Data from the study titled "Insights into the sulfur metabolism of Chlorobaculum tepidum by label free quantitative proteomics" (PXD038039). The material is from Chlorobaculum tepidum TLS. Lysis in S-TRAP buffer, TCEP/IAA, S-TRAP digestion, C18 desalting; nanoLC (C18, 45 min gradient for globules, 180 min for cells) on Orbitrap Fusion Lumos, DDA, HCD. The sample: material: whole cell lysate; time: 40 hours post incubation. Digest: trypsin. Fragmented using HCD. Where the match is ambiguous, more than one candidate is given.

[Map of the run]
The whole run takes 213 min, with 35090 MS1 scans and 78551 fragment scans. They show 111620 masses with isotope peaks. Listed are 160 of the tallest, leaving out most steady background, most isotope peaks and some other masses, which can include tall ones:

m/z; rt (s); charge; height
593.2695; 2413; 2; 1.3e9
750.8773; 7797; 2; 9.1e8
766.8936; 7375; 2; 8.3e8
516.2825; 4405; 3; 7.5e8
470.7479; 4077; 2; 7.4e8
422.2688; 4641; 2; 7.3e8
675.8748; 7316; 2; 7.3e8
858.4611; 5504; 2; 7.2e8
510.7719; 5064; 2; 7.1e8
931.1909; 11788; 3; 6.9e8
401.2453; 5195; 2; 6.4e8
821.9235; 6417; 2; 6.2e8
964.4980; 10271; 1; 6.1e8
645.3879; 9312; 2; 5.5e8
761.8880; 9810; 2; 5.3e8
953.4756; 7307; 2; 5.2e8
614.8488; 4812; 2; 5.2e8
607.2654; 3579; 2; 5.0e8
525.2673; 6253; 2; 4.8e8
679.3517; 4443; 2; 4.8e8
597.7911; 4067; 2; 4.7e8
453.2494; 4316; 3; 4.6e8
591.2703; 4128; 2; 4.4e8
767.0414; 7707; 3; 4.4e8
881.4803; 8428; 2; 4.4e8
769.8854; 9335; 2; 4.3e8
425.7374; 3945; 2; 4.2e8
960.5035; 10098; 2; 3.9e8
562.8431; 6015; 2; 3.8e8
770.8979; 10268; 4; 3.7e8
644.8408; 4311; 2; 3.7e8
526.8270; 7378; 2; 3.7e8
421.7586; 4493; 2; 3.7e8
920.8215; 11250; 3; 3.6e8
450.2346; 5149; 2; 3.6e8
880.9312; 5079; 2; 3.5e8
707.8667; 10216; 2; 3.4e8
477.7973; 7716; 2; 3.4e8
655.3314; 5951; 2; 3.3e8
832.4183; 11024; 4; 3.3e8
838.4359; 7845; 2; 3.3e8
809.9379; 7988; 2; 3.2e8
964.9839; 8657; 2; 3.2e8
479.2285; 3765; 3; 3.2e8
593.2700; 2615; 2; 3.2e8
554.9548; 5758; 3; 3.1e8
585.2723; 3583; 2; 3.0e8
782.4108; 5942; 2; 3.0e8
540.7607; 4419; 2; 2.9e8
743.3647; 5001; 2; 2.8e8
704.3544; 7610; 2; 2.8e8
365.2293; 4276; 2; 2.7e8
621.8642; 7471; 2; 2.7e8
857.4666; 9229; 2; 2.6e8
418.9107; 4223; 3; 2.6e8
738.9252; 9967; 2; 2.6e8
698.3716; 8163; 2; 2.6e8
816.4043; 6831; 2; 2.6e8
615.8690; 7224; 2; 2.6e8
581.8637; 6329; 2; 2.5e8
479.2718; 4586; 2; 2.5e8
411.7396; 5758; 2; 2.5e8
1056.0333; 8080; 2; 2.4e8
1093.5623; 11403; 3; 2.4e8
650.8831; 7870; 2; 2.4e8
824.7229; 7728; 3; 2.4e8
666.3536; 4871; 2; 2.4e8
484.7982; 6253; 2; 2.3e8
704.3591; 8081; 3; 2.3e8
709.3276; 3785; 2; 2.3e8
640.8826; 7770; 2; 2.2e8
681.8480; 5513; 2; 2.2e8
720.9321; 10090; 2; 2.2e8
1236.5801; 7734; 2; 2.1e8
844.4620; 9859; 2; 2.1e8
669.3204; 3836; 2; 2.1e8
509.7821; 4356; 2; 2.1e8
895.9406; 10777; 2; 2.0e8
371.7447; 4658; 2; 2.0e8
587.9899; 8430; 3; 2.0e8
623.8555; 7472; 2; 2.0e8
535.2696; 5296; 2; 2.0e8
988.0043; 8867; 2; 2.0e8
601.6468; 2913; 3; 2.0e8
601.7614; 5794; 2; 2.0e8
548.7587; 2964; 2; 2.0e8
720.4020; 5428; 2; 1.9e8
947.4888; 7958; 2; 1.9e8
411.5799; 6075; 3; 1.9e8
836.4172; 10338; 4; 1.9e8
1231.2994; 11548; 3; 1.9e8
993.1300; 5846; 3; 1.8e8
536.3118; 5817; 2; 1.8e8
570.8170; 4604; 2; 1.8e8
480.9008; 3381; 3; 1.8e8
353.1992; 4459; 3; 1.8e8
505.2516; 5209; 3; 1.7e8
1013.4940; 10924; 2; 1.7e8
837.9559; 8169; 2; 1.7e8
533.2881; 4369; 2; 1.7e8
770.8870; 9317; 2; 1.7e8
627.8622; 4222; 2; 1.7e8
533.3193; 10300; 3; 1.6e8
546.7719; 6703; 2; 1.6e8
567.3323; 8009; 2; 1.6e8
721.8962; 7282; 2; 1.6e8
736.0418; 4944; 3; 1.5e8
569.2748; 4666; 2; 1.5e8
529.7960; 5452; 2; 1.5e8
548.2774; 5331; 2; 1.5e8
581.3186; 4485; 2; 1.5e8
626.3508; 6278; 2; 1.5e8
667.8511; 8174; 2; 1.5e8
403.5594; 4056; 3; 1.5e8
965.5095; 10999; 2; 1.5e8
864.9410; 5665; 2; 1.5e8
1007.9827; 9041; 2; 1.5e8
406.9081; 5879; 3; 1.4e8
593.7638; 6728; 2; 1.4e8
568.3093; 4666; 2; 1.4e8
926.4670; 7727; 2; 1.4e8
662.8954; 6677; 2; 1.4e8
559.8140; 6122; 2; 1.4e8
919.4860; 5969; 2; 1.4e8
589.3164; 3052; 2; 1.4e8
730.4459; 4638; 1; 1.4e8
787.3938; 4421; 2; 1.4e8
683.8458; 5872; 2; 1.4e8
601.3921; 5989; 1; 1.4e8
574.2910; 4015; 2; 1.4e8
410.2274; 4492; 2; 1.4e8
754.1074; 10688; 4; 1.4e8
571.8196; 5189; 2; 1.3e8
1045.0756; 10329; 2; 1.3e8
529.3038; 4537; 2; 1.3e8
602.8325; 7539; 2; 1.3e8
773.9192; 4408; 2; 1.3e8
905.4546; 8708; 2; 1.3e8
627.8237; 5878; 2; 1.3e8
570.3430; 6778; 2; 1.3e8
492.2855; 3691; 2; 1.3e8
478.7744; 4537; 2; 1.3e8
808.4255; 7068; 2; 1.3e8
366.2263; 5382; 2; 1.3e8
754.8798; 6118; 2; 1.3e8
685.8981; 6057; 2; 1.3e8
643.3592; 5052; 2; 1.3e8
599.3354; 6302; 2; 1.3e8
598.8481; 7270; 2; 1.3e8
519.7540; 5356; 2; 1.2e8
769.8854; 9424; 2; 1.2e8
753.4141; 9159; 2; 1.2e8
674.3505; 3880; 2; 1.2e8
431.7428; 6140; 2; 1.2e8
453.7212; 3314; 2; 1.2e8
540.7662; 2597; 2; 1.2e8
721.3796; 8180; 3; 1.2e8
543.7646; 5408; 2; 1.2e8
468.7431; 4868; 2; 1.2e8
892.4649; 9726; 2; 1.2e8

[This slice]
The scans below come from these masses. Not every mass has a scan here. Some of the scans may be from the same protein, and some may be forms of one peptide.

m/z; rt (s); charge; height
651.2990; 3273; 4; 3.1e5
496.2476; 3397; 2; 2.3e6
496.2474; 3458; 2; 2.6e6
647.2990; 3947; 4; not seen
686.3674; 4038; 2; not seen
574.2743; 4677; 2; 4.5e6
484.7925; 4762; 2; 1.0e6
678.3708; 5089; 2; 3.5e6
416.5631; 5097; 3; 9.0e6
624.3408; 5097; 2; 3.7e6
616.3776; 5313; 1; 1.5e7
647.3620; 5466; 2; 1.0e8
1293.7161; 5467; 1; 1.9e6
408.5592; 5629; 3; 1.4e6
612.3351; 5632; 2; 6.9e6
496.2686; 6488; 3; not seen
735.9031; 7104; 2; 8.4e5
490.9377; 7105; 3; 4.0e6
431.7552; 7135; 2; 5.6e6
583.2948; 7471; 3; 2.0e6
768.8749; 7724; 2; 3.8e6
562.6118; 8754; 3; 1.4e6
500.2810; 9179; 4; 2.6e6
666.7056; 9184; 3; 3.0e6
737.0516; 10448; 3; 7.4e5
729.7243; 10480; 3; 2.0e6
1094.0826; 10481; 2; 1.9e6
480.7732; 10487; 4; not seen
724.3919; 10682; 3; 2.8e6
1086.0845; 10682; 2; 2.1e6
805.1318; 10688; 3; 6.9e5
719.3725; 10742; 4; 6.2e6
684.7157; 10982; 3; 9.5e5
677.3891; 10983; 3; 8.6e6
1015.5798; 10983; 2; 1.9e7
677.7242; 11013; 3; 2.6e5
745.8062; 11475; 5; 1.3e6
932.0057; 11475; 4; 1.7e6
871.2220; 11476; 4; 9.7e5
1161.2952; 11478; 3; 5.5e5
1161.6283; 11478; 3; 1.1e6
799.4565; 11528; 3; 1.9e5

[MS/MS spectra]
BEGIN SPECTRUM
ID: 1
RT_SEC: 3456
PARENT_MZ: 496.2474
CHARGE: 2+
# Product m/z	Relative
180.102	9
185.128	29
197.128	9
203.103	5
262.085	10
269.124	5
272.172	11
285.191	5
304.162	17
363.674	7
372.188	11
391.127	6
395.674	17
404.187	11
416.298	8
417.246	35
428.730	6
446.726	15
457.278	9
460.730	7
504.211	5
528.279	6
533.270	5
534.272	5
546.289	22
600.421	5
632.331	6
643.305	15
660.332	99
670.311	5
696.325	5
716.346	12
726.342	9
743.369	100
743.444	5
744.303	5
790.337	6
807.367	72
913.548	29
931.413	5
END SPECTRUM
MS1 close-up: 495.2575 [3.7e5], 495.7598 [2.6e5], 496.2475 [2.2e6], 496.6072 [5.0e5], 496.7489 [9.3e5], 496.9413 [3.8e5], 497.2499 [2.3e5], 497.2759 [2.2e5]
Fragment annotation:
304.162 y(2)
417.246 y(3)
546.289 y(4)
660.332 y(5)
807.367 y(6)
404.187 y(6)^2
460.730 y(7)^2
185.128 b(2)
528.279 y(4)-H2O
643.305 y(5)-NH3
743.369 y(6)-CH4SO
790.337 y(6)-NH3
372.188 y(6)-CH4SO^2
395.674 y(6)-NH3^2
428.730 y(7)-CH4SO^2
262.085 M(+15.99)N internal
391.127 M(+15.99)NE internal
504.211 LM(+15.99)NE internal
ID: ALM(+15.99)NELER
How sure: 0.99
Could also be: none

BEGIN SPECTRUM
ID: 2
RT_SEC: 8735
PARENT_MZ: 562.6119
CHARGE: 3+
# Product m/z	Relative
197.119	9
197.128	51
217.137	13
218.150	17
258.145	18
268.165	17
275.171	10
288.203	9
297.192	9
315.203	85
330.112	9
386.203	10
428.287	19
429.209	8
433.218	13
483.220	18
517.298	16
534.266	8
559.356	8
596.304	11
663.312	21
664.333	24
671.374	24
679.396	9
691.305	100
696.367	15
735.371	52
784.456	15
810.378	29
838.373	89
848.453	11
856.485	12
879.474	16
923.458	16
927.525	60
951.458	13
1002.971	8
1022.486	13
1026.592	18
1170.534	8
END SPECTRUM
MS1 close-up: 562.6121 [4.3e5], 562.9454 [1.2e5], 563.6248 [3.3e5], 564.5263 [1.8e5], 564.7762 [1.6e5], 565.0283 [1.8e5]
Fragment annotation:
275.171 y(2)
517.298 y(4)
664.333 y(5)
735.371 y(6)
848.453 y(7)
433.218 b(3)
691.305 b(5)
838.373 b(6)
951.458 b(7)
1022.486 b(8)
258.145 y(2)-NH3
386.203 y(3)-H2O
671.374 y(6)-CH4SO
784.456 y(7)-CH4SO
663.312 a(5)
810.378 a(6)
923.458 a(7)
ID: RFEEEFLAM(+15.99)LEQK
How sure: 0.99
Could also be: none

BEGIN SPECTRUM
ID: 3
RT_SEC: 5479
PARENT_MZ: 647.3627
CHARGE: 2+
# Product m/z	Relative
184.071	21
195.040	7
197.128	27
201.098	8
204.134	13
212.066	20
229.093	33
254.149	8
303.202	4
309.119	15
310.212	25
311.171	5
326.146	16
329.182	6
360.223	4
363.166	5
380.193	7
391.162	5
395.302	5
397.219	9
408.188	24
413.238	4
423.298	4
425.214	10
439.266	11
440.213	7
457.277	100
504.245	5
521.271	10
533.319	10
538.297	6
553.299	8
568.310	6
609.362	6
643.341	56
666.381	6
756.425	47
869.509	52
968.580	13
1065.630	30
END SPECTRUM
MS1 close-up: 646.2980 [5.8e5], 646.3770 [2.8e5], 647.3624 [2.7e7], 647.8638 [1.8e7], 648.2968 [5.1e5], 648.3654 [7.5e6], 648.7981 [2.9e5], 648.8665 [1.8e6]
Fragment annotation:
204.134 y(2)
303.202 y(3)
360.223 y(4)
457.277 y(5)
643.341 y(7)
756.425 y(8)
869.509 y(9)
968.580 y(10)
1065.630 y(11)
533.319 y(11)^2
229.093 b(2)
326.146 b(3)
425.214 b(4)
538.297 b(5)
568.310 y(6)-H2O
212.066 b(2)-NH3
309.119 b(3)-NH3
408.188 b(4)-NH3
521.271 b(5)-NH3
201.098 a(2)
397.219 a(4)
197.128 PV internal
254.149 PGV internal
310.212 PVL internal
311.171 NPV internal
413.238 LIGE internal
423.298 PVLI internal
609.362 PVLIGE internal
ID: NNPVLIGEPGVGK
How sure: 0.99
Could also be: none

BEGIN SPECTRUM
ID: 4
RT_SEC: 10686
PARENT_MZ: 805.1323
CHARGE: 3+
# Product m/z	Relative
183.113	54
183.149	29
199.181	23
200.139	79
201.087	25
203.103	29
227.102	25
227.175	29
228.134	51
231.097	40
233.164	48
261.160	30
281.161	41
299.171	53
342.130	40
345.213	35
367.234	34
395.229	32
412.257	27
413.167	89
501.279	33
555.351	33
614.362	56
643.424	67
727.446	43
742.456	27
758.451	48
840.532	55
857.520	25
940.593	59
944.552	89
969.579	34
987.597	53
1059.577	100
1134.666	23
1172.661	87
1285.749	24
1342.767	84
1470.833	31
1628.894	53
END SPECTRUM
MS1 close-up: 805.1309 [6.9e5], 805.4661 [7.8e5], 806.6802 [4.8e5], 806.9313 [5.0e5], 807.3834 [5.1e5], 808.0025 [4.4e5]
Fragment annotation:
643.424 y(5)
758.451 y(6)
857.520 y(7)
944.552 y(8)
1059.577 y(9)
1172.661 y(10)
1285.749 y(11)
1342.767 y(12)
1470.833 y(13)
1628.894 y(15)
228.134 b(2)
299.171 b(3)
412.257 b(4)
281.161 b(3)-H2O
395.229 b(4)-NH3
200.139 a(2)
199.181 II-CO internal
227.175 II internal
233.164 IF-CO internal
261.160 IF internal
ID: QVAIIFIGTQGLLDSVDLKQVR
How sure: 0.99
Could also be: none

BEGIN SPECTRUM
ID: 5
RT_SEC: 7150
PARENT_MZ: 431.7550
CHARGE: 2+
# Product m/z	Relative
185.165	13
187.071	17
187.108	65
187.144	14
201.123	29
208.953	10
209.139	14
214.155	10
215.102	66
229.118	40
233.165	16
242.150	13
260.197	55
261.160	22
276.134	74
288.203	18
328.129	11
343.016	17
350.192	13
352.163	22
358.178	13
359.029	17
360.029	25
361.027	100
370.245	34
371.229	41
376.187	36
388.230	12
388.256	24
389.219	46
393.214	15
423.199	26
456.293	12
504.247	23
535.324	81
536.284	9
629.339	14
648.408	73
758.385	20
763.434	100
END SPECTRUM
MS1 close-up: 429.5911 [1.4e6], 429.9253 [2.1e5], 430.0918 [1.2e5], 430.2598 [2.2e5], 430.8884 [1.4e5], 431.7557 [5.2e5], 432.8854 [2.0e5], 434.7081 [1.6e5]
Fragment annotation:
260.197 y(2)
388.256 y(3)
535.324 y(4)
648.408 y(5)
763.434 y(6)
215.102 b(2)
370.245 y(3)-H2O
371.229 y(3)-NH3
187.108 a(2)
201.123 DL-CO internal
214.155 QL-CO internal
229.118 DL internal
233.165 LF-CO internal
242.150 QL internal
261.160 LF internal
276.134 FQ internal
376.187 DLF internal
389.219 LFQ internal
504.247 DLFQ internal
ID: VDLFQLK
How sure: 0.99
Could also be: none

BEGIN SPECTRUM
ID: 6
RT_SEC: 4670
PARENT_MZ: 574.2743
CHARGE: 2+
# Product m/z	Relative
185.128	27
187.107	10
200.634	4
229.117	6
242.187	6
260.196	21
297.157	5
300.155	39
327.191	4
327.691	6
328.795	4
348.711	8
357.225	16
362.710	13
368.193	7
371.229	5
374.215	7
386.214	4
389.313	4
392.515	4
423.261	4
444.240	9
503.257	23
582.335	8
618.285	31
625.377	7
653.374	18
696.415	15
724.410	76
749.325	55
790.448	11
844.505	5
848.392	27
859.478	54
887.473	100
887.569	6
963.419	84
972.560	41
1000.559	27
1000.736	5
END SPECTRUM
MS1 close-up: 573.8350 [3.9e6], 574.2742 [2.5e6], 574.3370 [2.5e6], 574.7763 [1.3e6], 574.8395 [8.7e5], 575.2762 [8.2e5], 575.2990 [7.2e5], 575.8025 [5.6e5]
Fragment annotation:
374.215 y(4)
503.257 y(5)
618.285 y(6)
749.325 y(7)
848.392 y(8)
963.419 y(9)
185.128 b(2)
300.155 b(3)
ID: AIDVMDEAGAR
How sure: 0.99
Could also be: none

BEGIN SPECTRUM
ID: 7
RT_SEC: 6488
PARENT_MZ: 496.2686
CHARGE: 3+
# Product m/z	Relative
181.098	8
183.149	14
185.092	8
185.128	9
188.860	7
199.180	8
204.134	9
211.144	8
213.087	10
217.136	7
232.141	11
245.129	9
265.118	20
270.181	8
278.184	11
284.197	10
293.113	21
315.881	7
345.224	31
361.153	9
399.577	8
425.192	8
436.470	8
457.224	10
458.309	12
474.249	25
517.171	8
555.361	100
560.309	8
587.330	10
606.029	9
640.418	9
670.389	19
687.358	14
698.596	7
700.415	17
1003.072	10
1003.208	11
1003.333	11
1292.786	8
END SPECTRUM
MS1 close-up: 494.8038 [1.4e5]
Fragment annotation:
232.141 y(2)
345.224 y(3)
458.309 y(4)
555.361 y(5)
278.184 y(5)^2
670.389 y(6)
687.358 y(12)^2
185.128 b(2)
284.197 IIG internal
ID: LAM(+15.99)EDKLDPIIGR
How sure: 0.99
Could also be: none

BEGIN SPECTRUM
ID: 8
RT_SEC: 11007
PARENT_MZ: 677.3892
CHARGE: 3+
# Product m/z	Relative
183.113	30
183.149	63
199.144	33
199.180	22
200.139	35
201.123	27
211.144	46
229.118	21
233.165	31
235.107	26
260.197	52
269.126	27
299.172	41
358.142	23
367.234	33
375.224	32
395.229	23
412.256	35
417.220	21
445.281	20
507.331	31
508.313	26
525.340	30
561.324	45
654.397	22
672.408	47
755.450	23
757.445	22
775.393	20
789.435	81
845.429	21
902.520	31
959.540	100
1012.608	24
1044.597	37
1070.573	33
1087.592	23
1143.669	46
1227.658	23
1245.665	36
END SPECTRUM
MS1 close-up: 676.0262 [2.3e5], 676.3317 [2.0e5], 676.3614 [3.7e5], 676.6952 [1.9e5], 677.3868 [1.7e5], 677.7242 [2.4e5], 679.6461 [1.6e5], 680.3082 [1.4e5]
Compared with scan 4, the neutral mass is about 383.23 Da lighter. Shared peaks include that scan's b(3) and b(4). Moved by the same mass: that scan's y(5) to 260.197 (y(2) here), y(6) to 375.224 (y(3) here), y(8) to 561.324 (y(5) here), y(10) to 789.435 (y(7) here), y(11) to 902.520 (y(8) here).
Fragment annotation:
260.197 y(2)
375.224 y(3)
561.324 y(5)
789.435 y(7)
902.520 y(8)
959.540 y(9)
1087.592 y(10)
1245.665 y(12)
299.172 b(3)
412.256 b(4)
525.340 b(5)
672.408 b(6)
1070.573 y(10)-NH3
1227.658 y(12)-H2O
507.331 b(5)-H2O
508.313 b(5)-NH3
654.397 b(6)-H2O
200.139 a(2)
201.123 LD-CO internal
229.118 LD internal
445.281 AIIF internal
ID: QVAIIFIGTQGLLDSVDLK
How sure: 0.99
Could also be: none

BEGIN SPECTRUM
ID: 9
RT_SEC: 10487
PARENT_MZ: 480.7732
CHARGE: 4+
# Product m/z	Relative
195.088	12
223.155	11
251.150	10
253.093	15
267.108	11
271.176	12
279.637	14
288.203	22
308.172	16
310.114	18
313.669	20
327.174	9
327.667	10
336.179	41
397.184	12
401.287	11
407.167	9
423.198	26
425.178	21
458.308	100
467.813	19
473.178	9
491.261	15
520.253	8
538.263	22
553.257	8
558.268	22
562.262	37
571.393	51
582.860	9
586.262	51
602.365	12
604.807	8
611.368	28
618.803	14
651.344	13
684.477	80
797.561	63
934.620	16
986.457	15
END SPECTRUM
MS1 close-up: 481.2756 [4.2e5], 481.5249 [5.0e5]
Fragment annotation:
288.203 y(2)
401.287 y(3)
458.308 y(4)
571.393 y(5)
684.477 y(6)
797.561 y(7)
934.620 y(8)
467.813 y(8)^2
582.860 y(10)^2
611.368 y(11)^2
308.172 b(3)
423.198 b(4)
586.262 b(5)
986.457 b(9)
562.262 b(10)^2
618.803 b(11)^2
271.176 y(2)-NH3
602.365 y(11)-H2O^2
553.257 b(10)-H2O^2
558.268 a(5)
195.088 GH internal
223.155 HL-CO internal
251.150 HL internal
253.093 HD internal
267.108 EH internal
310.114 GHD internal
425.178 GTEH internal
473.178 GHDY internal
ID: LGHDYIGTEHLLLGLIR
How sure: 0.99
Could also be: none

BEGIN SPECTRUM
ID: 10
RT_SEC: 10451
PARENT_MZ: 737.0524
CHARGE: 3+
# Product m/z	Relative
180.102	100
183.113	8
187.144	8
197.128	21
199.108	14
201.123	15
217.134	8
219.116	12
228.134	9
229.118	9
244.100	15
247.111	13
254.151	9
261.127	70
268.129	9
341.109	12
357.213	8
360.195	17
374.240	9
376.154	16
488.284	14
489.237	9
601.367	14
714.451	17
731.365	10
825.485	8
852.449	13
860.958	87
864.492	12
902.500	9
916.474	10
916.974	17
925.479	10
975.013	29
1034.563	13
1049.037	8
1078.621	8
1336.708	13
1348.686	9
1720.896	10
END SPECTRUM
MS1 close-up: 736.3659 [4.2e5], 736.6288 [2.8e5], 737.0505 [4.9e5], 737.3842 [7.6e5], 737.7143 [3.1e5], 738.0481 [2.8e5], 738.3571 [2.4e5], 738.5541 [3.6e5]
Fragment annotation: nothing assigned
ID: none found

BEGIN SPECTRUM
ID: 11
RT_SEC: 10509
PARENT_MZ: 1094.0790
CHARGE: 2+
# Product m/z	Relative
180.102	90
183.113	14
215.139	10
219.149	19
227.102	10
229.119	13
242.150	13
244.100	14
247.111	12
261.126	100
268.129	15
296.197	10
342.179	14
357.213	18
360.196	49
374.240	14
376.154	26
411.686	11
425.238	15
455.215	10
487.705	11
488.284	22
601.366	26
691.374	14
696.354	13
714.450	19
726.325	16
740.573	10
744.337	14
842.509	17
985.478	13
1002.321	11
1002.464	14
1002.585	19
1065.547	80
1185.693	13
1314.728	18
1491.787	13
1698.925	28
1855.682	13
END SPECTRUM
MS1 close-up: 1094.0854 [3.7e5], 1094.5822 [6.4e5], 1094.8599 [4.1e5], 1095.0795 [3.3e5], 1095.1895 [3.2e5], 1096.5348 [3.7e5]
Fragment annotation:
374.240 y(3)
488.284 y(4)
601.366 y(5)
714.450 y(6)
842.509 y(7)
1185.693 y(10)
1314.728 y(11)
1698.925 y(15)
261.126 b(2)
360.196 b(3)
357.213 y(3)-NH3
296.197 b(3)-CH4SO
425.238 b(4)-CH4SO
215.139 TI internal
227.102 EP internal
229.119 VE internal
242.150 IQ internal
247.111 M(+15.99)V internal
342.179 LNN internal
376.154 M(+15.99)VE internal
ID: IM(+15.99)VEPTSVEETIQILNNIK
How sure: 0.99
Could also be: none

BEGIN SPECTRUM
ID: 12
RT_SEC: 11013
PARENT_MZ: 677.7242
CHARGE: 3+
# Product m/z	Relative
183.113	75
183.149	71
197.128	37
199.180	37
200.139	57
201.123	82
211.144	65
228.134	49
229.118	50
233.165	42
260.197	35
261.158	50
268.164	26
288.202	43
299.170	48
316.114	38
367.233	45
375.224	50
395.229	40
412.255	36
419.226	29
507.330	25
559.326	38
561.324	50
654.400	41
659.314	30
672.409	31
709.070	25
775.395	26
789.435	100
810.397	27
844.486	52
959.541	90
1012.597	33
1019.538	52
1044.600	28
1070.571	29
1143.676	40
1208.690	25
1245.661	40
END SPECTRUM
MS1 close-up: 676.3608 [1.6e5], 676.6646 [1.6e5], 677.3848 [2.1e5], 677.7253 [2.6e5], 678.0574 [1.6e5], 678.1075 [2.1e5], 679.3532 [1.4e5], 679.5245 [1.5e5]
Fragment annotation:
260.197 y(2)
375.224 y(3)
561.324 y(5)
789.435 y(7)
959.541 y(9)
1245.661 y(12)
228.134 b(2)
299.170 b(3)
412.255 b(4)
672.409 b(6)
1070.571 y(10)-NH3
395.229 b(4)-NH3
507.330 b(5)-H2O
654.400 b(6)-H2O
200.139 a(2)
201.123 LD-CO internal
229.118 LD internal
233.165 IF-CO internal
261.158 IF internal
419.226 FIGT internal
ID: QVAIIFIGTQGLLDSVDLK isolated at M+1
How sure: 0.99
Could also be: none

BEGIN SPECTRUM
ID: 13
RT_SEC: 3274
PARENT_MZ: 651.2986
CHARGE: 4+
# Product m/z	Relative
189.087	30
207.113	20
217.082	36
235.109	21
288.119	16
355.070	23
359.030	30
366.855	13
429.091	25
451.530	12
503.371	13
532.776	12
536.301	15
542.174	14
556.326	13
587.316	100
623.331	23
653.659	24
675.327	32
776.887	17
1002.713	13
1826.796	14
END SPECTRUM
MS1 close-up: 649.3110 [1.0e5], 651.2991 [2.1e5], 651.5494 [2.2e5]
Fragment annotation:
536.301 y(11)^2
623.331 y(13)^2
776.887 y(16)^2
217.082 b(2)
288.119 b(3)
189.087 a(2)
ID: SEAYEPPM(+15.99)EGSYSSGSGSPARPSKK
How sure: 0.60
Could also be: none

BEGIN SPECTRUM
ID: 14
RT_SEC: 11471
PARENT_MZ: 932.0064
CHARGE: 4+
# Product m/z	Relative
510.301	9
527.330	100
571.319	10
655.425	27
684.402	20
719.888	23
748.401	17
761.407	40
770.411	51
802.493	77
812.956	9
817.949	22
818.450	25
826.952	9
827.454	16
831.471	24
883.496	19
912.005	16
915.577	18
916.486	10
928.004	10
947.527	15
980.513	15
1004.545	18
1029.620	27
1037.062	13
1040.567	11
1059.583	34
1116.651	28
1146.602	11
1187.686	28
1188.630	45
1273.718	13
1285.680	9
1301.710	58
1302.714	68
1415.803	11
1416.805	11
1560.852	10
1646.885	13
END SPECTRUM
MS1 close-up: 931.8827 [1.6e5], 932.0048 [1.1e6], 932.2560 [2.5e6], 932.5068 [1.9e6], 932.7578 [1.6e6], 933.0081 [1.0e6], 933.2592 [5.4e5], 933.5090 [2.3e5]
Fragment annotation:
527.330 y(5)
655.425 y(6)
802.493 y(7)
915.577 y(8)
1029.620 y(9)
1116.651 y(10)
1187.686 y(11)
1302.714 y(12)
1415.803 y(13)
1646.885 y(16)
916.486 y(19)^2
980.513 y(21)^2
1037.062 y(22)^2
571.319 b(5)
684.402 b(6)
831.471 b(7)
1059.583 b(9)
1188.630 b(10)
1301.710 b(11)
719.888 b(12)^2
770.411 b(13)^2
826.952 b(14)^2
883.496 b(15)^2
912.005 b(16)^2
947.527 b(17)^2
1004.545 b(19)^2
510.301 y(5)-NH3
1285.680 y(12)-NH3
761.407 b(13)-H2O^2
817.949 b(14)-H2O^2
1146.602 b(23)-H2O^2
1273.718 a(11)
818.450 b(14)-H2O^2 M+1
827.454 b(14)^2 M+1
1416.805 y(13) M+1
ID: SRDVILFIDELHTIIGAGGASGSLDASNIFKPALAR
How sure: 0.99
Could also be: none

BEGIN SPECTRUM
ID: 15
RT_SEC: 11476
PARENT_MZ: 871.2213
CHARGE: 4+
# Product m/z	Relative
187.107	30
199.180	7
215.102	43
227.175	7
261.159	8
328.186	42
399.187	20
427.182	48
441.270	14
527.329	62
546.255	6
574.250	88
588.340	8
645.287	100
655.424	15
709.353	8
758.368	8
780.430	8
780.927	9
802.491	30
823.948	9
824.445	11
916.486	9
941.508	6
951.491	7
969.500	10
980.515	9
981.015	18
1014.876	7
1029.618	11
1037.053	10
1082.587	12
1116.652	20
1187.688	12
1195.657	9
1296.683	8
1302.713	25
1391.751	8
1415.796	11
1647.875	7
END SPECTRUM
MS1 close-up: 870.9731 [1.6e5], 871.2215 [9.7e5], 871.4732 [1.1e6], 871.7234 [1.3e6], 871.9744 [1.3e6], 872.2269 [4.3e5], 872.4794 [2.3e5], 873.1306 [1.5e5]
Compared with scan 14, the neutral mass is about 243.14 Da lighter. Shared peaks include scan 14's y(9), y(10), y(11), y(12), y(13), y(19)^2, y(21)^2 and y(22)^2. Moved by the same mass: that scan's b(5) to 328.186 (b(3) here), b(6) to 441.270 (b(4) here), b(7) to 588.340 (b(5) here).
Fragment annotation:
527.329 y(5)
655.424 y(6)
802.491 y(7)
1029.618 y(9)
1116.652 y(10)
1187.688 y(11)
1302.713 y(12)
1415.796 y(13)
780.430 y(15)^2
823.948 y(16)^2
916.486 y(19)^2
980.515 y(21)^2
1037.053 y(22)^2
215.102 b(2)
328.186 b(3)
441.270 b(4)
588.340 b(5)
1296.683 b(11)
1391.751 b(12)-H2O
187.107 a(2)
199.180 IL-CO internal
227.175 IL internal
261.159 LF internal
780.927 y(15)^2 M+1
824.445 y(16)^2 M+1
981.015 y(21)^2 M+1
ID: DVILFIDELHTIIGAGGASGSLDASNIFKPALAR
How sure: 0.99
Could also be: none

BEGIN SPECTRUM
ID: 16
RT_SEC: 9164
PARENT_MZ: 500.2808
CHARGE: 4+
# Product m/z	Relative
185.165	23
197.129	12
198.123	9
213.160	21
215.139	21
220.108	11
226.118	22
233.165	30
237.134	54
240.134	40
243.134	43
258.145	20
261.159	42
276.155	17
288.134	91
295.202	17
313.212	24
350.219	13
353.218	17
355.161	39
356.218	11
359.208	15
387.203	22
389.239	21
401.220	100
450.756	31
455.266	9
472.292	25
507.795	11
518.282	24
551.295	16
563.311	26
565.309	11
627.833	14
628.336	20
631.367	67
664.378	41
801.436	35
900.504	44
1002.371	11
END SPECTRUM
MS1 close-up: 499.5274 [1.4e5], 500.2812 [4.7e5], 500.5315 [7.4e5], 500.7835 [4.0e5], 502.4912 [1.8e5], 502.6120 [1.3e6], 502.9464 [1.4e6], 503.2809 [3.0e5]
Fragment annotation:
276.155 y(2)
389.239 y(3)
518.282 y(4)
631.367 y(5)
237.134 b(2)
350.219 b(3)
551.295 b(5)
664.378 b(6)
801.436 b(7)
401.220 b(7)^2
900.504 b(8)
450.756 b(8)^2
563.311 b(10)^2
627.833 b(11)^2
258.145 y(2)-H2O
197.129 VP internal
198.123 PQ-CO internal
215.139 EI-CO internal
226.118 PQ internal
243.134 EI internal
355.161 PQE internal
356.218 EIL internal
628.336 b(11)^2 M+1
ID: VHLSNIHVPQEILELEK
How sure: 0.99
Could also be: none

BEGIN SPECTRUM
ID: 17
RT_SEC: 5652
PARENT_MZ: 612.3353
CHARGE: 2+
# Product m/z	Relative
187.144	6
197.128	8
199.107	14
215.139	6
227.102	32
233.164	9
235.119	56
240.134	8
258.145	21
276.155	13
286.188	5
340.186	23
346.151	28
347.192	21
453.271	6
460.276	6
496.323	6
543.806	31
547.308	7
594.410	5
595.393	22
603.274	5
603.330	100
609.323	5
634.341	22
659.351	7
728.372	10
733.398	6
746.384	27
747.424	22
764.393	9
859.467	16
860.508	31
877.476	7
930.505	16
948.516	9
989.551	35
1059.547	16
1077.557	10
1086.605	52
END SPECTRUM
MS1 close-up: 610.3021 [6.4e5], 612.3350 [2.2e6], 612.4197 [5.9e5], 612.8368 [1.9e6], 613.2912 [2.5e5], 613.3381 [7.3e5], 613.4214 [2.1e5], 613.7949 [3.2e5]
Fragment annotation:
276.155 y(2)
347.192 y(3)
460.276 y(4)
547.308 y(5)
634.341 y(6)
747.424 y(7)
860.508 y(8)
989.551 y(9)
1086.605 y(10)
543.806 y(10)^2
235.119 b(2)
764.393 b(7)
877.476 b(8)
948.516 b(9)
1077.557 b(10)
258.145 y(2)-H2O
346.151 b(3)-H2O
659.351 b(6)-H2O
746.384 b(7)-H2O
859.467 b(8)-H2O
930.505 b(9)-H2O
1059.547 b(10)-H2O
603.330 precursor-H2O^2
199.107 PE-CO internal
227.102 PE internal
340.186 PEI internal
453.271 PEIL internal
ID: HPEILSSIAEK
How sure: 0.99
Could also be: none

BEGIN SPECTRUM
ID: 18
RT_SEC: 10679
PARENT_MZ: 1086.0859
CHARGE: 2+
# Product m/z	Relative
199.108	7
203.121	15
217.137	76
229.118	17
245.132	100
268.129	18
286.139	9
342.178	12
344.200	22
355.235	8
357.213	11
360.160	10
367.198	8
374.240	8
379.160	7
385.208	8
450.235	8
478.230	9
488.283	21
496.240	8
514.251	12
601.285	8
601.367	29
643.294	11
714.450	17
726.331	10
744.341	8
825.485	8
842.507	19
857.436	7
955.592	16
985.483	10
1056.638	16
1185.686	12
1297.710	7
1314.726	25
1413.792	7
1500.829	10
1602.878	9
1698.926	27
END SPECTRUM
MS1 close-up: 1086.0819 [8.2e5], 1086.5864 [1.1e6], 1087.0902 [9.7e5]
Compared with scan 11, the neutral mass is about 15.99 Da lighter. Recurring here: scan 11's y(3), y(4), y(5), y(6), y(7), y(10), y(11) and y(15). Moved by the same mass: scan 11's b(3) to 344.200.
Fragment annotation:
374.240 y(3)
488.283 y(4)
601.367 y(5)
714.450 y(6)
842.507 y(7)
955.592 y(8)
1056.638 y(9)
1185.686 y(10)
1314.726 y(11)
1413.792 y(12)
1500.829 y(13)
1698.926 y(15)
245.132 b(2)
344.200 b(3)
857.436 b(8)
357.213 y(3)-NH3
825.485 y(7)-NH3
1297.710 y(11)-NH3
217.137 a(2)
199.108 PT internal
229.118 VE internal
268.129 PTS-H2O internal
286.139 PTS internal
342.178 LNN internal
355.235 IQI internal
360.160 MVE internal
385.208 PTSV internal
514.251 PTSVE internal
643.294 PTSVEE internal
ID: IMVEPTSVEETIQILNNIK
How sure: 0.99
Could also be: none

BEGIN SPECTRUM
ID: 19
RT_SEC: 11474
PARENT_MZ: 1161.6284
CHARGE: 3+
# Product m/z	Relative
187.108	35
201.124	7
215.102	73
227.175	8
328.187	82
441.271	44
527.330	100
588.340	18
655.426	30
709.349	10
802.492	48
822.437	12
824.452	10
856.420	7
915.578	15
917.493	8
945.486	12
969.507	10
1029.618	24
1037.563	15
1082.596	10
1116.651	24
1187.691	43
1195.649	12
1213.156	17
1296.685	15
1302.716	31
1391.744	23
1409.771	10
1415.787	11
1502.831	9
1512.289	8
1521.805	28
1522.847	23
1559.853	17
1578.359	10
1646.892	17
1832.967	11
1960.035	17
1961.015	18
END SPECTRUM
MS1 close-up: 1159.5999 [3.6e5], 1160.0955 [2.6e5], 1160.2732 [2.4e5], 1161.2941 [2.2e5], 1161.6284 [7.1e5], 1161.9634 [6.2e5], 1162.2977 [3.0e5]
Fragment annotation:
527.330 y(5)
655.426 y(6)
802.492 y(7)
915.578 y(8)
1029.618 y(9)
1116.651 y(10)
1187.691 y(11)
1302.716 y(12)
1502.831 y(14)
1559.853 y(15)
1646.892 y(16)
1960.035 y(21)
215.102 b(2)
328.187 b(3)
441.271 b(4)
588.340 b(5)
945.486 b(8)
1296.685 b(11)
1409.771 b(12)
1522.847 b(13)
1512.289 y(30)-H2O^2
187.108 a(2)
917.493 a(8)
201.124 SL internal
227.175 IL internal
ID: DVILFIDELHTIIGAGGASGSLDASNIFKPALAR isolated at M+1
How sure: 0.99
Could also be: none

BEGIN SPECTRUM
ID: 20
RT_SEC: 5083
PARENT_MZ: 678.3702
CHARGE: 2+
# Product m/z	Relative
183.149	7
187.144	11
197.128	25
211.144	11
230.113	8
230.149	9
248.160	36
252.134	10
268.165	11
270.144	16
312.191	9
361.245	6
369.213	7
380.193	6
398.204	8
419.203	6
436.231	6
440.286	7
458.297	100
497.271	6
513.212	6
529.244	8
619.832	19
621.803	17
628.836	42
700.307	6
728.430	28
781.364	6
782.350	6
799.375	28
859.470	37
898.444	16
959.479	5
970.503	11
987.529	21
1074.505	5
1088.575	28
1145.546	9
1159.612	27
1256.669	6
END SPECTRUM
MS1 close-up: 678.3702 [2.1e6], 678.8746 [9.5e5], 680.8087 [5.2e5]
Fragment annotation:
248.160 y(2)
361.245 y(3)
458.297 y(4)
728.430 y(7)
859.470 y(8)
987.529 y(9)
1088.575 y(10)
1159.612 y(11)
1256.669 y(12)
628.836 y(12)^2
197.128 b(2)
268.165 b(3)
369.213 b(4)
497.271 b(5)
799.375 b(8)
898.444 b(9)
230.149 y(2)-H2O
440.286 y(4)-H2O
970.503 y(9)-NH3
619.832 y(12)-H2O^2
781.364 b(8)-H2O
782.350 b(8)-NH3
183.149 PL-CO internal
211.144 PL internal
230.113 TQ internal
252.134 PAT-H2O internal
270.144 PAT internal
312.191 PLT internal
398.204 PATQ internal
529.244 PATQM internal
ID: VPATQMGNVPLTK
How sure: 0.99
Could also be: none

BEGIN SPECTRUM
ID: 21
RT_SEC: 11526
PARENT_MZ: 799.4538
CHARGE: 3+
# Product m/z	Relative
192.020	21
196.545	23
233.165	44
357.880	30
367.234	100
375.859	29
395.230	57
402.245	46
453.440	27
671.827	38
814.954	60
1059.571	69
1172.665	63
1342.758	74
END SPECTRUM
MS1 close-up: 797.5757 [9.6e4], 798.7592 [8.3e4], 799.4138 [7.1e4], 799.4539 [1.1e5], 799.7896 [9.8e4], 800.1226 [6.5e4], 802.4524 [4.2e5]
Relative to scan 4, the neutral mass is about 17.04 Da lighter. The peaks in common include scan 4's y(9), y(10) and y(12). Shifted by that mass: scan 4's b(4) to 395.230.
Fragment annotation:
402.245 y(3)
1059.571 y(9)
1172.665 y(10)
1342.758 y(12)
814.954 y(15)^2
395.230 b(4)
367.234 a(4)
ID: (-17.03)-QVAIIFIGTQGLLDSVDLKQVR
How sure: 0.90
Could also be: none

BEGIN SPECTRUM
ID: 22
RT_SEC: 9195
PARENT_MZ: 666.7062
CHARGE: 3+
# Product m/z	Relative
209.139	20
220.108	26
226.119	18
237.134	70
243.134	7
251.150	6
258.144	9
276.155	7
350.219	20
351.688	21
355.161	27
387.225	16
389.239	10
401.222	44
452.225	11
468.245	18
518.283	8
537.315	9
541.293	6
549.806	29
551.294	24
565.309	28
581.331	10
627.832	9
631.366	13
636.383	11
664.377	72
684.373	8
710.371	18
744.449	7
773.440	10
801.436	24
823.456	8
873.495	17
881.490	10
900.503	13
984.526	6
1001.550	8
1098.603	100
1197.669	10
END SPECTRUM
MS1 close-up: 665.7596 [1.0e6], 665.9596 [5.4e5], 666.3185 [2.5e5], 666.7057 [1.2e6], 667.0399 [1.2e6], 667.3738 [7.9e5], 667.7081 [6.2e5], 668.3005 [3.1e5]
The same neutral mass as scan 16, in a different charge state. The peaks in common include that scan's b(7), b(7)^2, b(8), b(11)^2, y(2), y(3), y(4) and y(5).
Fragment annotation:
276.155 y(2)
389.239 y(3)
518.283 y(4)
631.366 y(5)
744.449 y(6)
873.495 y(7)
1001.550 y(8)
1098.603 y(9)
549.806 y(9)^2
1197.669 y(10)
881.490 y(15)^2
237.134 b(2)
350.219 b(3)
551.294 b(5)
664.377 b(6)
801.436 b(7)
401.222 b(7)^2
900.503 b(8)
627.832 b(11)^2
684.373 b(12)^2
258.144 y(2)-H2O
984.526 y(8)-NH3
541.293 y(9)-NH3^2
209.139 a(2)
636.383 a(6)
773.440 a(7)
226.119 PQ internal
243.134 EI internal
251.150 HL internal
355.161 PQE internal
452.225 HLSN internal
468.245 PQEI internal
581.331 PQEIL internal
710.371 PQEILE internal
ID: VHLSNIHVPQEILELEK
How sure: 0.99
Could also be: none

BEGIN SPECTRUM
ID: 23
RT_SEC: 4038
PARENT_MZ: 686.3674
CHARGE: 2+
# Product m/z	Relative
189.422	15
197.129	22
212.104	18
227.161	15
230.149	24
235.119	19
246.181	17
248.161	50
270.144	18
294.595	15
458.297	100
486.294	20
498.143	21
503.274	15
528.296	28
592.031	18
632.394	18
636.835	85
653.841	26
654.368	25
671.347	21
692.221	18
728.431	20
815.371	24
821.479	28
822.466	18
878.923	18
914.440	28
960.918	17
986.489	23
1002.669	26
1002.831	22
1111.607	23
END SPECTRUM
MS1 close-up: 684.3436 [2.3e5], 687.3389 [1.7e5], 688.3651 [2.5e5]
Relative to scan 20, this peptide measures about 15.99 Da heavier. The peaks in common include scan 20's b(2), y(2), y(4) and y(7). Moved by the same mass, divided by the ion's charge: that scan's b(8) to 815.371, b(9) to 914.440, y(12)^2 to 636.835.
Fragment annotation:
248.161 y(2)
458.297 y(4)
728.431 y(7)
636.835 y(12)^2
197.129 b(2)
815.371 b(8)
914.440 b(9)
230.149 y(2)-H2O
986.489 y(9)-NH3
1111.607 y(11)-CH4SO
654.368 precursor-CH4SO^2
270.144 PAT internal
ID: VPATQM(+15.99)GNVPLTK
How sure: 0.99
Could also be: none

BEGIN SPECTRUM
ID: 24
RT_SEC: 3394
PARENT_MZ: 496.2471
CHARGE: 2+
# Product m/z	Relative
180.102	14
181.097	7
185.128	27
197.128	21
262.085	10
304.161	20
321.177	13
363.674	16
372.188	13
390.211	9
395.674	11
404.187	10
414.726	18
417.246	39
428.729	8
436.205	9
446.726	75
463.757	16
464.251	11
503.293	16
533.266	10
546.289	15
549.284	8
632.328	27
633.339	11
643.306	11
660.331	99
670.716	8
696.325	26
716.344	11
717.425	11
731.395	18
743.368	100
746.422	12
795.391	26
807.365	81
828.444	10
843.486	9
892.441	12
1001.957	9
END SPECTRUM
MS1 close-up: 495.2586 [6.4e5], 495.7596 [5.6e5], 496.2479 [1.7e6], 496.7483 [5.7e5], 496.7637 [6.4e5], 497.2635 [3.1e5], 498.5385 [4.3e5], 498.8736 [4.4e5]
Same precursor as scan 1. Recurring here: that scan's b(2), y(2), y(3), y(4), y(5), y(6) and y(6)^2.
Fragment annotation:
304.161 y(2)
417.246 y(3)
546.289 y(4)
660.331 y(5)
807.365 y(6)
404.187 y(6)^2
185.128 b(2)
643.306 y(5)-NH3
743.368 y(6)-CH4SO
372.188 y(6)-CH4SO^2
395.674 y(6)-NH3^2
464.251 precursor-CH4SO^2
ID: ALM(+15.99)NELER
How sure: 0.99
Could also be: none
Probably co-isolated: VPVM(+15.99)IDSSK/2 at m/z 496.26, with b(2) 197.128, y(3) 321.177, y(4) 436.205, y(5) 549.284, y(6) 696.325, y(7) 795.391, y(8) 892.441

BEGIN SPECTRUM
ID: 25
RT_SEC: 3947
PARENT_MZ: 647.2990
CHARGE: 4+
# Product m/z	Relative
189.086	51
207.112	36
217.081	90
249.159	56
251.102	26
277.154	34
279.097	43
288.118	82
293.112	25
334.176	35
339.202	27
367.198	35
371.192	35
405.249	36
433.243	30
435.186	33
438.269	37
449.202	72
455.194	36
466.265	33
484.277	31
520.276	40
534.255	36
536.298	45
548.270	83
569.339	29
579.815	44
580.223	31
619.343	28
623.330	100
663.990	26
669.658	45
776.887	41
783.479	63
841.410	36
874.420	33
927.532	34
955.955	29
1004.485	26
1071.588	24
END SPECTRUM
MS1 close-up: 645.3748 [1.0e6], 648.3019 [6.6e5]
Fragment annotation:
783.479 y(7)
927.532 y(9)
1071.588 y(11)
536.298 y(11)^2
579.815 y(12)^2
623.330 y(13)^2
776.887 y(16)^2
841.410 y(17)^2
669.658 y(20)^3
217.081 b(2)
288.118 b(3)
580.223 b(5)
189.086 a(2)
251.102 SY internal
293.112 YE internal
455.194 EPPM internal
ID: SEAYEPPMEGSYSSGSGSPARPSKK
How sure: 0.90
Could also be: none

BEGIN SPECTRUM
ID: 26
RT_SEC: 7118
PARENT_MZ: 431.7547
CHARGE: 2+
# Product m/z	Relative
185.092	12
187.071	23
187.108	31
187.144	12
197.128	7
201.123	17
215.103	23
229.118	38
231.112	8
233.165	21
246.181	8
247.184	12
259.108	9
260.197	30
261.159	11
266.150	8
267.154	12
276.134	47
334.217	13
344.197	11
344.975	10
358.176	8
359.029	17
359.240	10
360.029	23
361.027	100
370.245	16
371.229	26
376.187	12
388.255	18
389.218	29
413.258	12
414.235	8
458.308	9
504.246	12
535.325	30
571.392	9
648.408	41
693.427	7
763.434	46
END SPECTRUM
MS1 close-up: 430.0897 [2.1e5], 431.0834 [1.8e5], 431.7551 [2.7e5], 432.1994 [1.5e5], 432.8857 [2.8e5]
The same precursor as scan 5. Recurring here: that scan's b(2), y(2), y(3), y(4), y(5) and y(6).
Fragment annotation:
260.197 y(2)
388.255 y(3)
535.325 y(4)
648.408 y(5)
763.434 y(6)
215.103 b(2)
370.245 y(3)-H2O
371.229 y(3)-NH3
187.108 a(2)
376.187 DLF internal
389.218 LFQ internal
504.246 DLFQ internal
ID: VDLFQLK
How sure: 0.99
Could also be: none

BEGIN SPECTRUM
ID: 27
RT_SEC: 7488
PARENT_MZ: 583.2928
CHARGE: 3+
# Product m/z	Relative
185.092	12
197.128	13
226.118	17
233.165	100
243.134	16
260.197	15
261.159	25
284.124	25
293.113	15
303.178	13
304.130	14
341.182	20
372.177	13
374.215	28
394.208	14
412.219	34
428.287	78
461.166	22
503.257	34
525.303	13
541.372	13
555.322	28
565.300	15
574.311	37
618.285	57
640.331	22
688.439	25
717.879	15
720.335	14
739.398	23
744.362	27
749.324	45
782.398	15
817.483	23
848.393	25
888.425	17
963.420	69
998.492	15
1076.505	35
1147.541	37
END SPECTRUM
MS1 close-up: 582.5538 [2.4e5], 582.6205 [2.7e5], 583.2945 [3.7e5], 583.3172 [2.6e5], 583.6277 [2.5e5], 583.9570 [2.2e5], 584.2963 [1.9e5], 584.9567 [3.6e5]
Against scan 6, this peptide measures about 600.32 Da heavier. The peaks in common include that scan's y(4), y(5), y(6), y(7), y(8) and y(9).
Fragment annotation:
303.178 y(3)
374.215 y(4)
503.257 y(5)
618.285 y(6)
749.324 y(7)
848.393 y(8)
963.420 y(9)
1076.505 y(10)
1147.541 y(11)
744.362 y(14)^2
261.159 b(2)
233.165 a(2)
341.182 PDK internal
412.219 PDKA internal
461.166 DVMD internal
525.303 PDKAI internal
640.331 PDKAID internal
ID: FLPDKAIDVMDEAGAR
How sure: 0.99
Could also be: none
Probably co-isolated: QGYEFLPAIK/2 at m/z 583.32, with y(2) 260.197, y(4) 428.287, y(5) 541.372, y(6) 688.439, y(7) 817.483

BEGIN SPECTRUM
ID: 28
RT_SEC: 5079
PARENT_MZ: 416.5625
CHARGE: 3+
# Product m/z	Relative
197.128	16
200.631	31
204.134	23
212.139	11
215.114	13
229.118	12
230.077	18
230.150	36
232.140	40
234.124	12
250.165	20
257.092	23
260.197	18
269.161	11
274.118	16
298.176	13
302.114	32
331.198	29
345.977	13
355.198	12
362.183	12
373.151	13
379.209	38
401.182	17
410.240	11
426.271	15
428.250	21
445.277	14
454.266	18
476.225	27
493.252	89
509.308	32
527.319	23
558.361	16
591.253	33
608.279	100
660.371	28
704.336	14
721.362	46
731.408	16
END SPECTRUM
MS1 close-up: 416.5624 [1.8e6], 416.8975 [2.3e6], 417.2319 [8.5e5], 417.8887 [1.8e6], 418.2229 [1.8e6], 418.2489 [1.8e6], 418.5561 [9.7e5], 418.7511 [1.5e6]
Fragment annotation:
232.140 y(2)
379.209 y(3)
493.252 y(4)
608.279 y(5)
721.362 y(6)
230.150 b(2)
331.198 b(3)
428.250 b(4)
527.319 b(5)
215.114 y(2)-NH3
362.183 y(3)-NH3
476.225 y(4)-NH3
591.253 y(5)-NH3
704.336 y(6)-NH3
212.139 b(2)-H2O
410.240 b(4)-H2O
509.308 b(5)-H2O
197.128 PV internal
229.118 LD internal
230.077 DN internal
298.176 TPV internal
426.271 KTPV internal
ID: TKTPVLDNFGR
How sure: 0.99
Could also be: none

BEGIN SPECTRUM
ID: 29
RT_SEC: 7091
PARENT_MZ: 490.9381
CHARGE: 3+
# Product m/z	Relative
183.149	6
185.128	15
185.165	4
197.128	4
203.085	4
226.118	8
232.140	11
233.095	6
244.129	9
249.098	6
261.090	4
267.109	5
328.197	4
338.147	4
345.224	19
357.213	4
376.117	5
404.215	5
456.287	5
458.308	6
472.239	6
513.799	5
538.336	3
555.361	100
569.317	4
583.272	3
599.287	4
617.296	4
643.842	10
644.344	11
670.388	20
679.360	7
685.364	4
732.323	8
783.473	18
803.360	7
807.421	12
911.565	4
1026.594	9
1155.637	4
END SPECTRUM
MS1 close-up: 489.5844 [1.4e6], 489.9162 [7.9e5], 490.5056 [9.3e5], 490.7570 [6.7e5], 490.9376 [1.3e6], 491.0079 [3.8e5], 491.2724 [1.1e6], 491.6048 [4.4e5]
Relative to scan 7, this peptide measures about 15.99 Da lighter. The peaks in common include scan 7's b(2), y(2), y(3), y(4), y(5) and y(6). Shifted by that mass, divided by the ion's charge: that scan's y(12)^2 to 679.360.
Fragment annotation:
232.140 y(2)
345.224 y(3)
458.308 y(4)
555.361 y(5)
670.388 y(6)
783.473 y(7)
911.565 y(8)
456.287 y(8)^2
1026.594 y(9)
513.799 y(9)^2
1155.637 y(10)
643.842 y(11)^2
679.360 y(12)^2
185.128 b(2)
328.197 y(3)-NH3
538.336 y(5)-NH3
569.317 y(10)-H2O^2
203.085 AM internal
233.095 ME-CO internal
244.129 DK internal
261.090 ME internal
357.213 DKL internal
376.117 MED internal
472.239 DKLD internal
644.344 y(11)^2 M+1
ID: LAMEDKLDPIIGR
How sure: 0.99
Could also be: none

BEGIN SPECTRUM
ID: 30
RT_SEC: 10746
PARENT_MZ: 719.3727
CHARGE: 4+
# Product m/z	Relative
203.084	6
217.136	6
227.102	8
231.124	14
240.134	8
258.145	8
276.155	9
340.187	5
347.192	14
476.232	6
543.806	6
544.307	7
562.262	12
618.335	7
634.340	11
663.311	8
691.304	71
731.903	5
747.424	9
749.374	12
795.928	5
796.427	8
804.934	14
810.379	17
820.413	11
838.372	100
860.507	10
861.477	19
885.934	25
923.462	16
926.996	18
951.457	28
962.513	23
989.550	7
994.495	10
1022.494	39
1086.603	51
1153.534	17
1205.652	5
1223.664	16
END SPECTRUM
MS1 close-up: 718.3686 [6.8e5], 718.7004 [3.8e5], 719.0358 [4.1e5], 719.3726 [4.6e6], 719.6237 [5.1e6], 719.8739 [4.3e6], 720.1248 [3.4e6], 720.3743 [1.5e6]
Against scan 17, this peptide measures about 1650.81 Da heavier. Recurring here: that scan's y(2), y(3), y(6), y(7), y(8), y(9), y(10) and y(10)^2.
Fragment annotation:
276.155 y(2)
347.192 y(3)
634.340 y(6)
747.424 y(7)
860.507 y(8)
989.550 y(9)
1086.603 y(10)
543.806 y(10)^2
1223.664 y(11)
804.934 y(14)^2
861.477 y(15)^2
926.996 y(16)^2
618.335 y(16)^3
962.513 y(17)^2
562.262 b(4)
691.304 b(5)
838.372 b(6)
951.457 b(7)
476.232 b(7)^2
1022.494 b(8)
1153.534 b(9)
258.145 y(2)-H2O
1205.652 y(11)-H2O
731.903 y(13)-NH3^2
795.928 y(14)-H2O^2
796.427 y(14)-NH3^2
885.934 b(14)-H2O^2
663.311 a(5)
810.379 a(6)
923.462 a(7)
994.495 a(8)
203.084 AM internal
227.102 PE internal
340.187 PEI internal
544.307 y(10)^2 M+1
ID: RFEEEFLAMLEQKHPEILSSIAEK
How sure: 0.99
Could also be: none

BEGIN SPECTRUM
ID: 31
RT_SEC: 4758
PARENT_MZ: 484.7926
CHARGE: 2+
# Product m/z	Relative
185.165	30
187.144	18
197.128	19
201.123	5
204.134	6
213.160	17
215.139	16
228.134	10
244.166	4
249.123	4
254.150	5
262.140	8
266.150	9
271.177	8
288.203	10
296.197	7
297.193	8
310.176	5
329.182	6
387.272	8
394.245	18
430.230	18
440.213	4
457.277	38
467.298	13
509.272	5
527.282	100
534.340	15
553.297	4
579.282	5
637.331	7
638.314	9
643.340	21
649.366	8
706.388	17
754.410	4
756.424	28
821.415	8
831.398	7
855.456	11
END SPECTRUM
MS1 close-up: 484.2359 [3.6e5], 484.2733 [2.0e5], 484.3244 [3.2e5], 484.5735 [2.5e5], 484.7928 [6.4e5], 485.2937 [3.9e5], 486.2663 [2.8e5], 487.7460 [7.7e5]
Against scan 3, the neutral mass is about 325.14 Da lighter. The peaks in common include that scan's y(2), y(5), y(7) and y(8). Moved by the same mass: scan 3's b(5) to 213.160 (b(2) here).
Fragment annotation:
204.134 y(2)
457.277 y(5)
643.340 y(7)
756.424 y(8)
213.160 b(2)
185.165 a(2)
254.150 PGV internal
ID: VLIGEPGVGK
How sure: 0.80
Could also be: none

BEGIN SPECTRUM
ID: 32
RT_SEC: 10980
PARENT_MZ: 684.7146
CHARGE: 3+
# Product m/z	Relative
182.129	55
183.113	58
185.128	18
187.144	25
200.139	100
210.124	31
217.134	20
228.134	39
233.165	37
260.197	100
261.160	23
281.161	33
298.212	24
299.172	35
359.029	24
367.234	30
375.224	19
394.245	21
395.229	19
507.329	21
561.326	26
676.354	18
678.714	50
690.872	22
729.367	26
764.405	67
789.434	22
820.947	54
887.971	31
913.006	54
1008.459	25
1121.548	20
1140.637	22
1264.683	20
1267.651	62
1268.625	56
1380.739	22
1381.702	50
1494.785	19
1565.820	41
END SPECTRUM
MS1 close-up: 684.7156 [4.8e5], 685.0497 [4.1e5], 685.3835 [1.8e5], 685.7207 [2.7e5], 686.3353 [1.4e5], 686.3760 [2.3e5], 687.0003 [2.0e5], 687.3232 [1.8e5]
Fragment annotation: nothing assigned
ID: not identified

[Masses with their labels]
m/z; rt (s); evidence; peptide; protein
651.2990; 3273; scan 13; SEAYEPPM(+15.99)EGSYSSGSGSPARPSKK (uncertain); clpC, if the peptide is right
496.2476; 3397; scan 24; ALM(+15.99)NELER; clpC
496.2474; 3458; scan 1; ALM(+15.99)NELER; clpC
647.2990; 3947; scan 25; SEAYEPPMEGSYSSGSGSPARPSKK; clpC
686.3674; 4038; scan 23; VPATQM(+15.99)GNVPLTK; clpC
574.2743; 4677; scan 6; AIDVMDEAGAR; clpC
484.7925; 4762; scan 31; VLIGEPGVGK (uncertain); clpC, if the peptide is right
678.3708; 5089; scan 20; VPATQMGNVPLTK; clpC
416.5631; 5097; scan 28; TKTPVLDNFGR; clpC
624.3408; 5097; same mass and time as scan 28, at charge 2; TKTPVLDNFGR; clpC
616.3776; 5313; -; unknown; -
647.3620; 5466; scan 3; NNPVLIGEPGVGK; clpC
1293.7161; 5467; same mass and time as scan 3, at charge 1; NNPVLIGEPGVGK; clpC
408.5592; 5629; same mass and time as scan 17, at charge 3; HPEILSSIAEK; atpA
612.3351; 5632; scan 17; HPEILSSIAEK; atpA
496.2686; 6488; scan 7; LAM(+15.99)EDKLDPIIGR; clpC
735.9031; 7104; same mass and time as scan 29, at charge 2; LAMEDKLDPIIGR; clpC
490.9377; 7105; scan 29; LAMEDKLDPIIGR; clpC
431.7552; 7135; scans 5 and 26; VDLFQLK; clpC
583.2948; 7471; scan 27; FLPDKAIDVMDEAGAR; clpC
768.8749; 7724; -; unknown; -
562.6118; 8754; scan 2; RFEEEFLAM(+15.99)LEQK; atpA
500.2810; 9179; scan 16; VHLSNIHVPQEILELEK; clpC
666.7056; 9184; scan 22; VHLSNIHVPQEILELEK; clpC
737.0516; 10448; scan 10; unknown; -
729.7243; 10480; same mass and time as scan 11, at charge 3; IM(+15.99)VEPTSVEETIQILNNIK; clpC
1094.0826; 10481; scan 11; IM(+15.99)VEPTSVEETIQILNNIK; clpC
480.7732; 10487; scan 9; LGHDYIGTEHLLLGLIR; clpC
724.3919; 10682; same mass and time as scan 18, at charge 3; IMVEPTSVEETIQILNNIK; clpC
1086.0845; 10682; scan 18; IMVEPTSVEETIQILNNIK; clpC
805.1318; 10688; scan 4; QVAIIFIGTQGLLDSVDLKQVR; atpA
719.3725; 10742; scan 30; RFEEEFLAMLEQKHPEILSSIAEK; atpA
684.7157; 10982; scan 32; unknown; -
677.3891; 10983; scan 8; QVAIIFIGTQGLLDSVDLK; atpA
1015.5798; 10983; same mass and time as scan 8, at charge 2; QVAIIFIGTQGLLDSVDLK; atpA
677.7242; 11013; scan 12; QVAIIFIGTQGLLDSVDLK isolated at M+1; atpA
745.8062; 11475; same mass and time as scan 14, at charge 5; SRDVILFIDELHTIIGAGGASGSLDASNIFKPALAR; clpC
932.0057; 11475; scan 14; SRDVILFIDELHTIIGAGGASGSLDASNIFKPALAR; clpC
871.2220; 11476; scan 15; DVILFIDELHTIIGAGGASGSLDASNIFKPALAR; clpC
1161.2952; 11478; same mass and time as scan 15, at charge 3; DVILFIDELHTIIGAGGASGSLDASNIFKPALAR; clpC
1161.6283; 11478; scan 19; DVILFIDELHTIIGAGGASGSLDASNIFKPALAR isolated at M+1; clpC
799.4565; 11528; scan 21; (-17.03)-QVAIIFIGTQGLLDSVDLKQVR; atpA

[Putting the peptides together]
- Scans 1, 3, 5, 6, 7, 9, 11, 14, 15, 16, 18, 19, 20, 22, 23, 24, 25, 26, 27, 28 and 29: 14 peptides of ATP-dependent Clp protease, ATP-binding subunit ClpC (clpC, Q8KFX9). These scans cover residues 23-39, 54-60, 71-83, 147-171, 180-190, 195-207, 224-236, 285-328, 359-377 and 408-440 of its 854 residues. Scans 13 and 31 may belong here too.
- Scans 2, 4, 8, 12, 17, 21 and 30: 5 peptides of ATP synthase subunit alpha (atpA, Q8KAW8). These scans cover residues 453-498 of its 526 residues.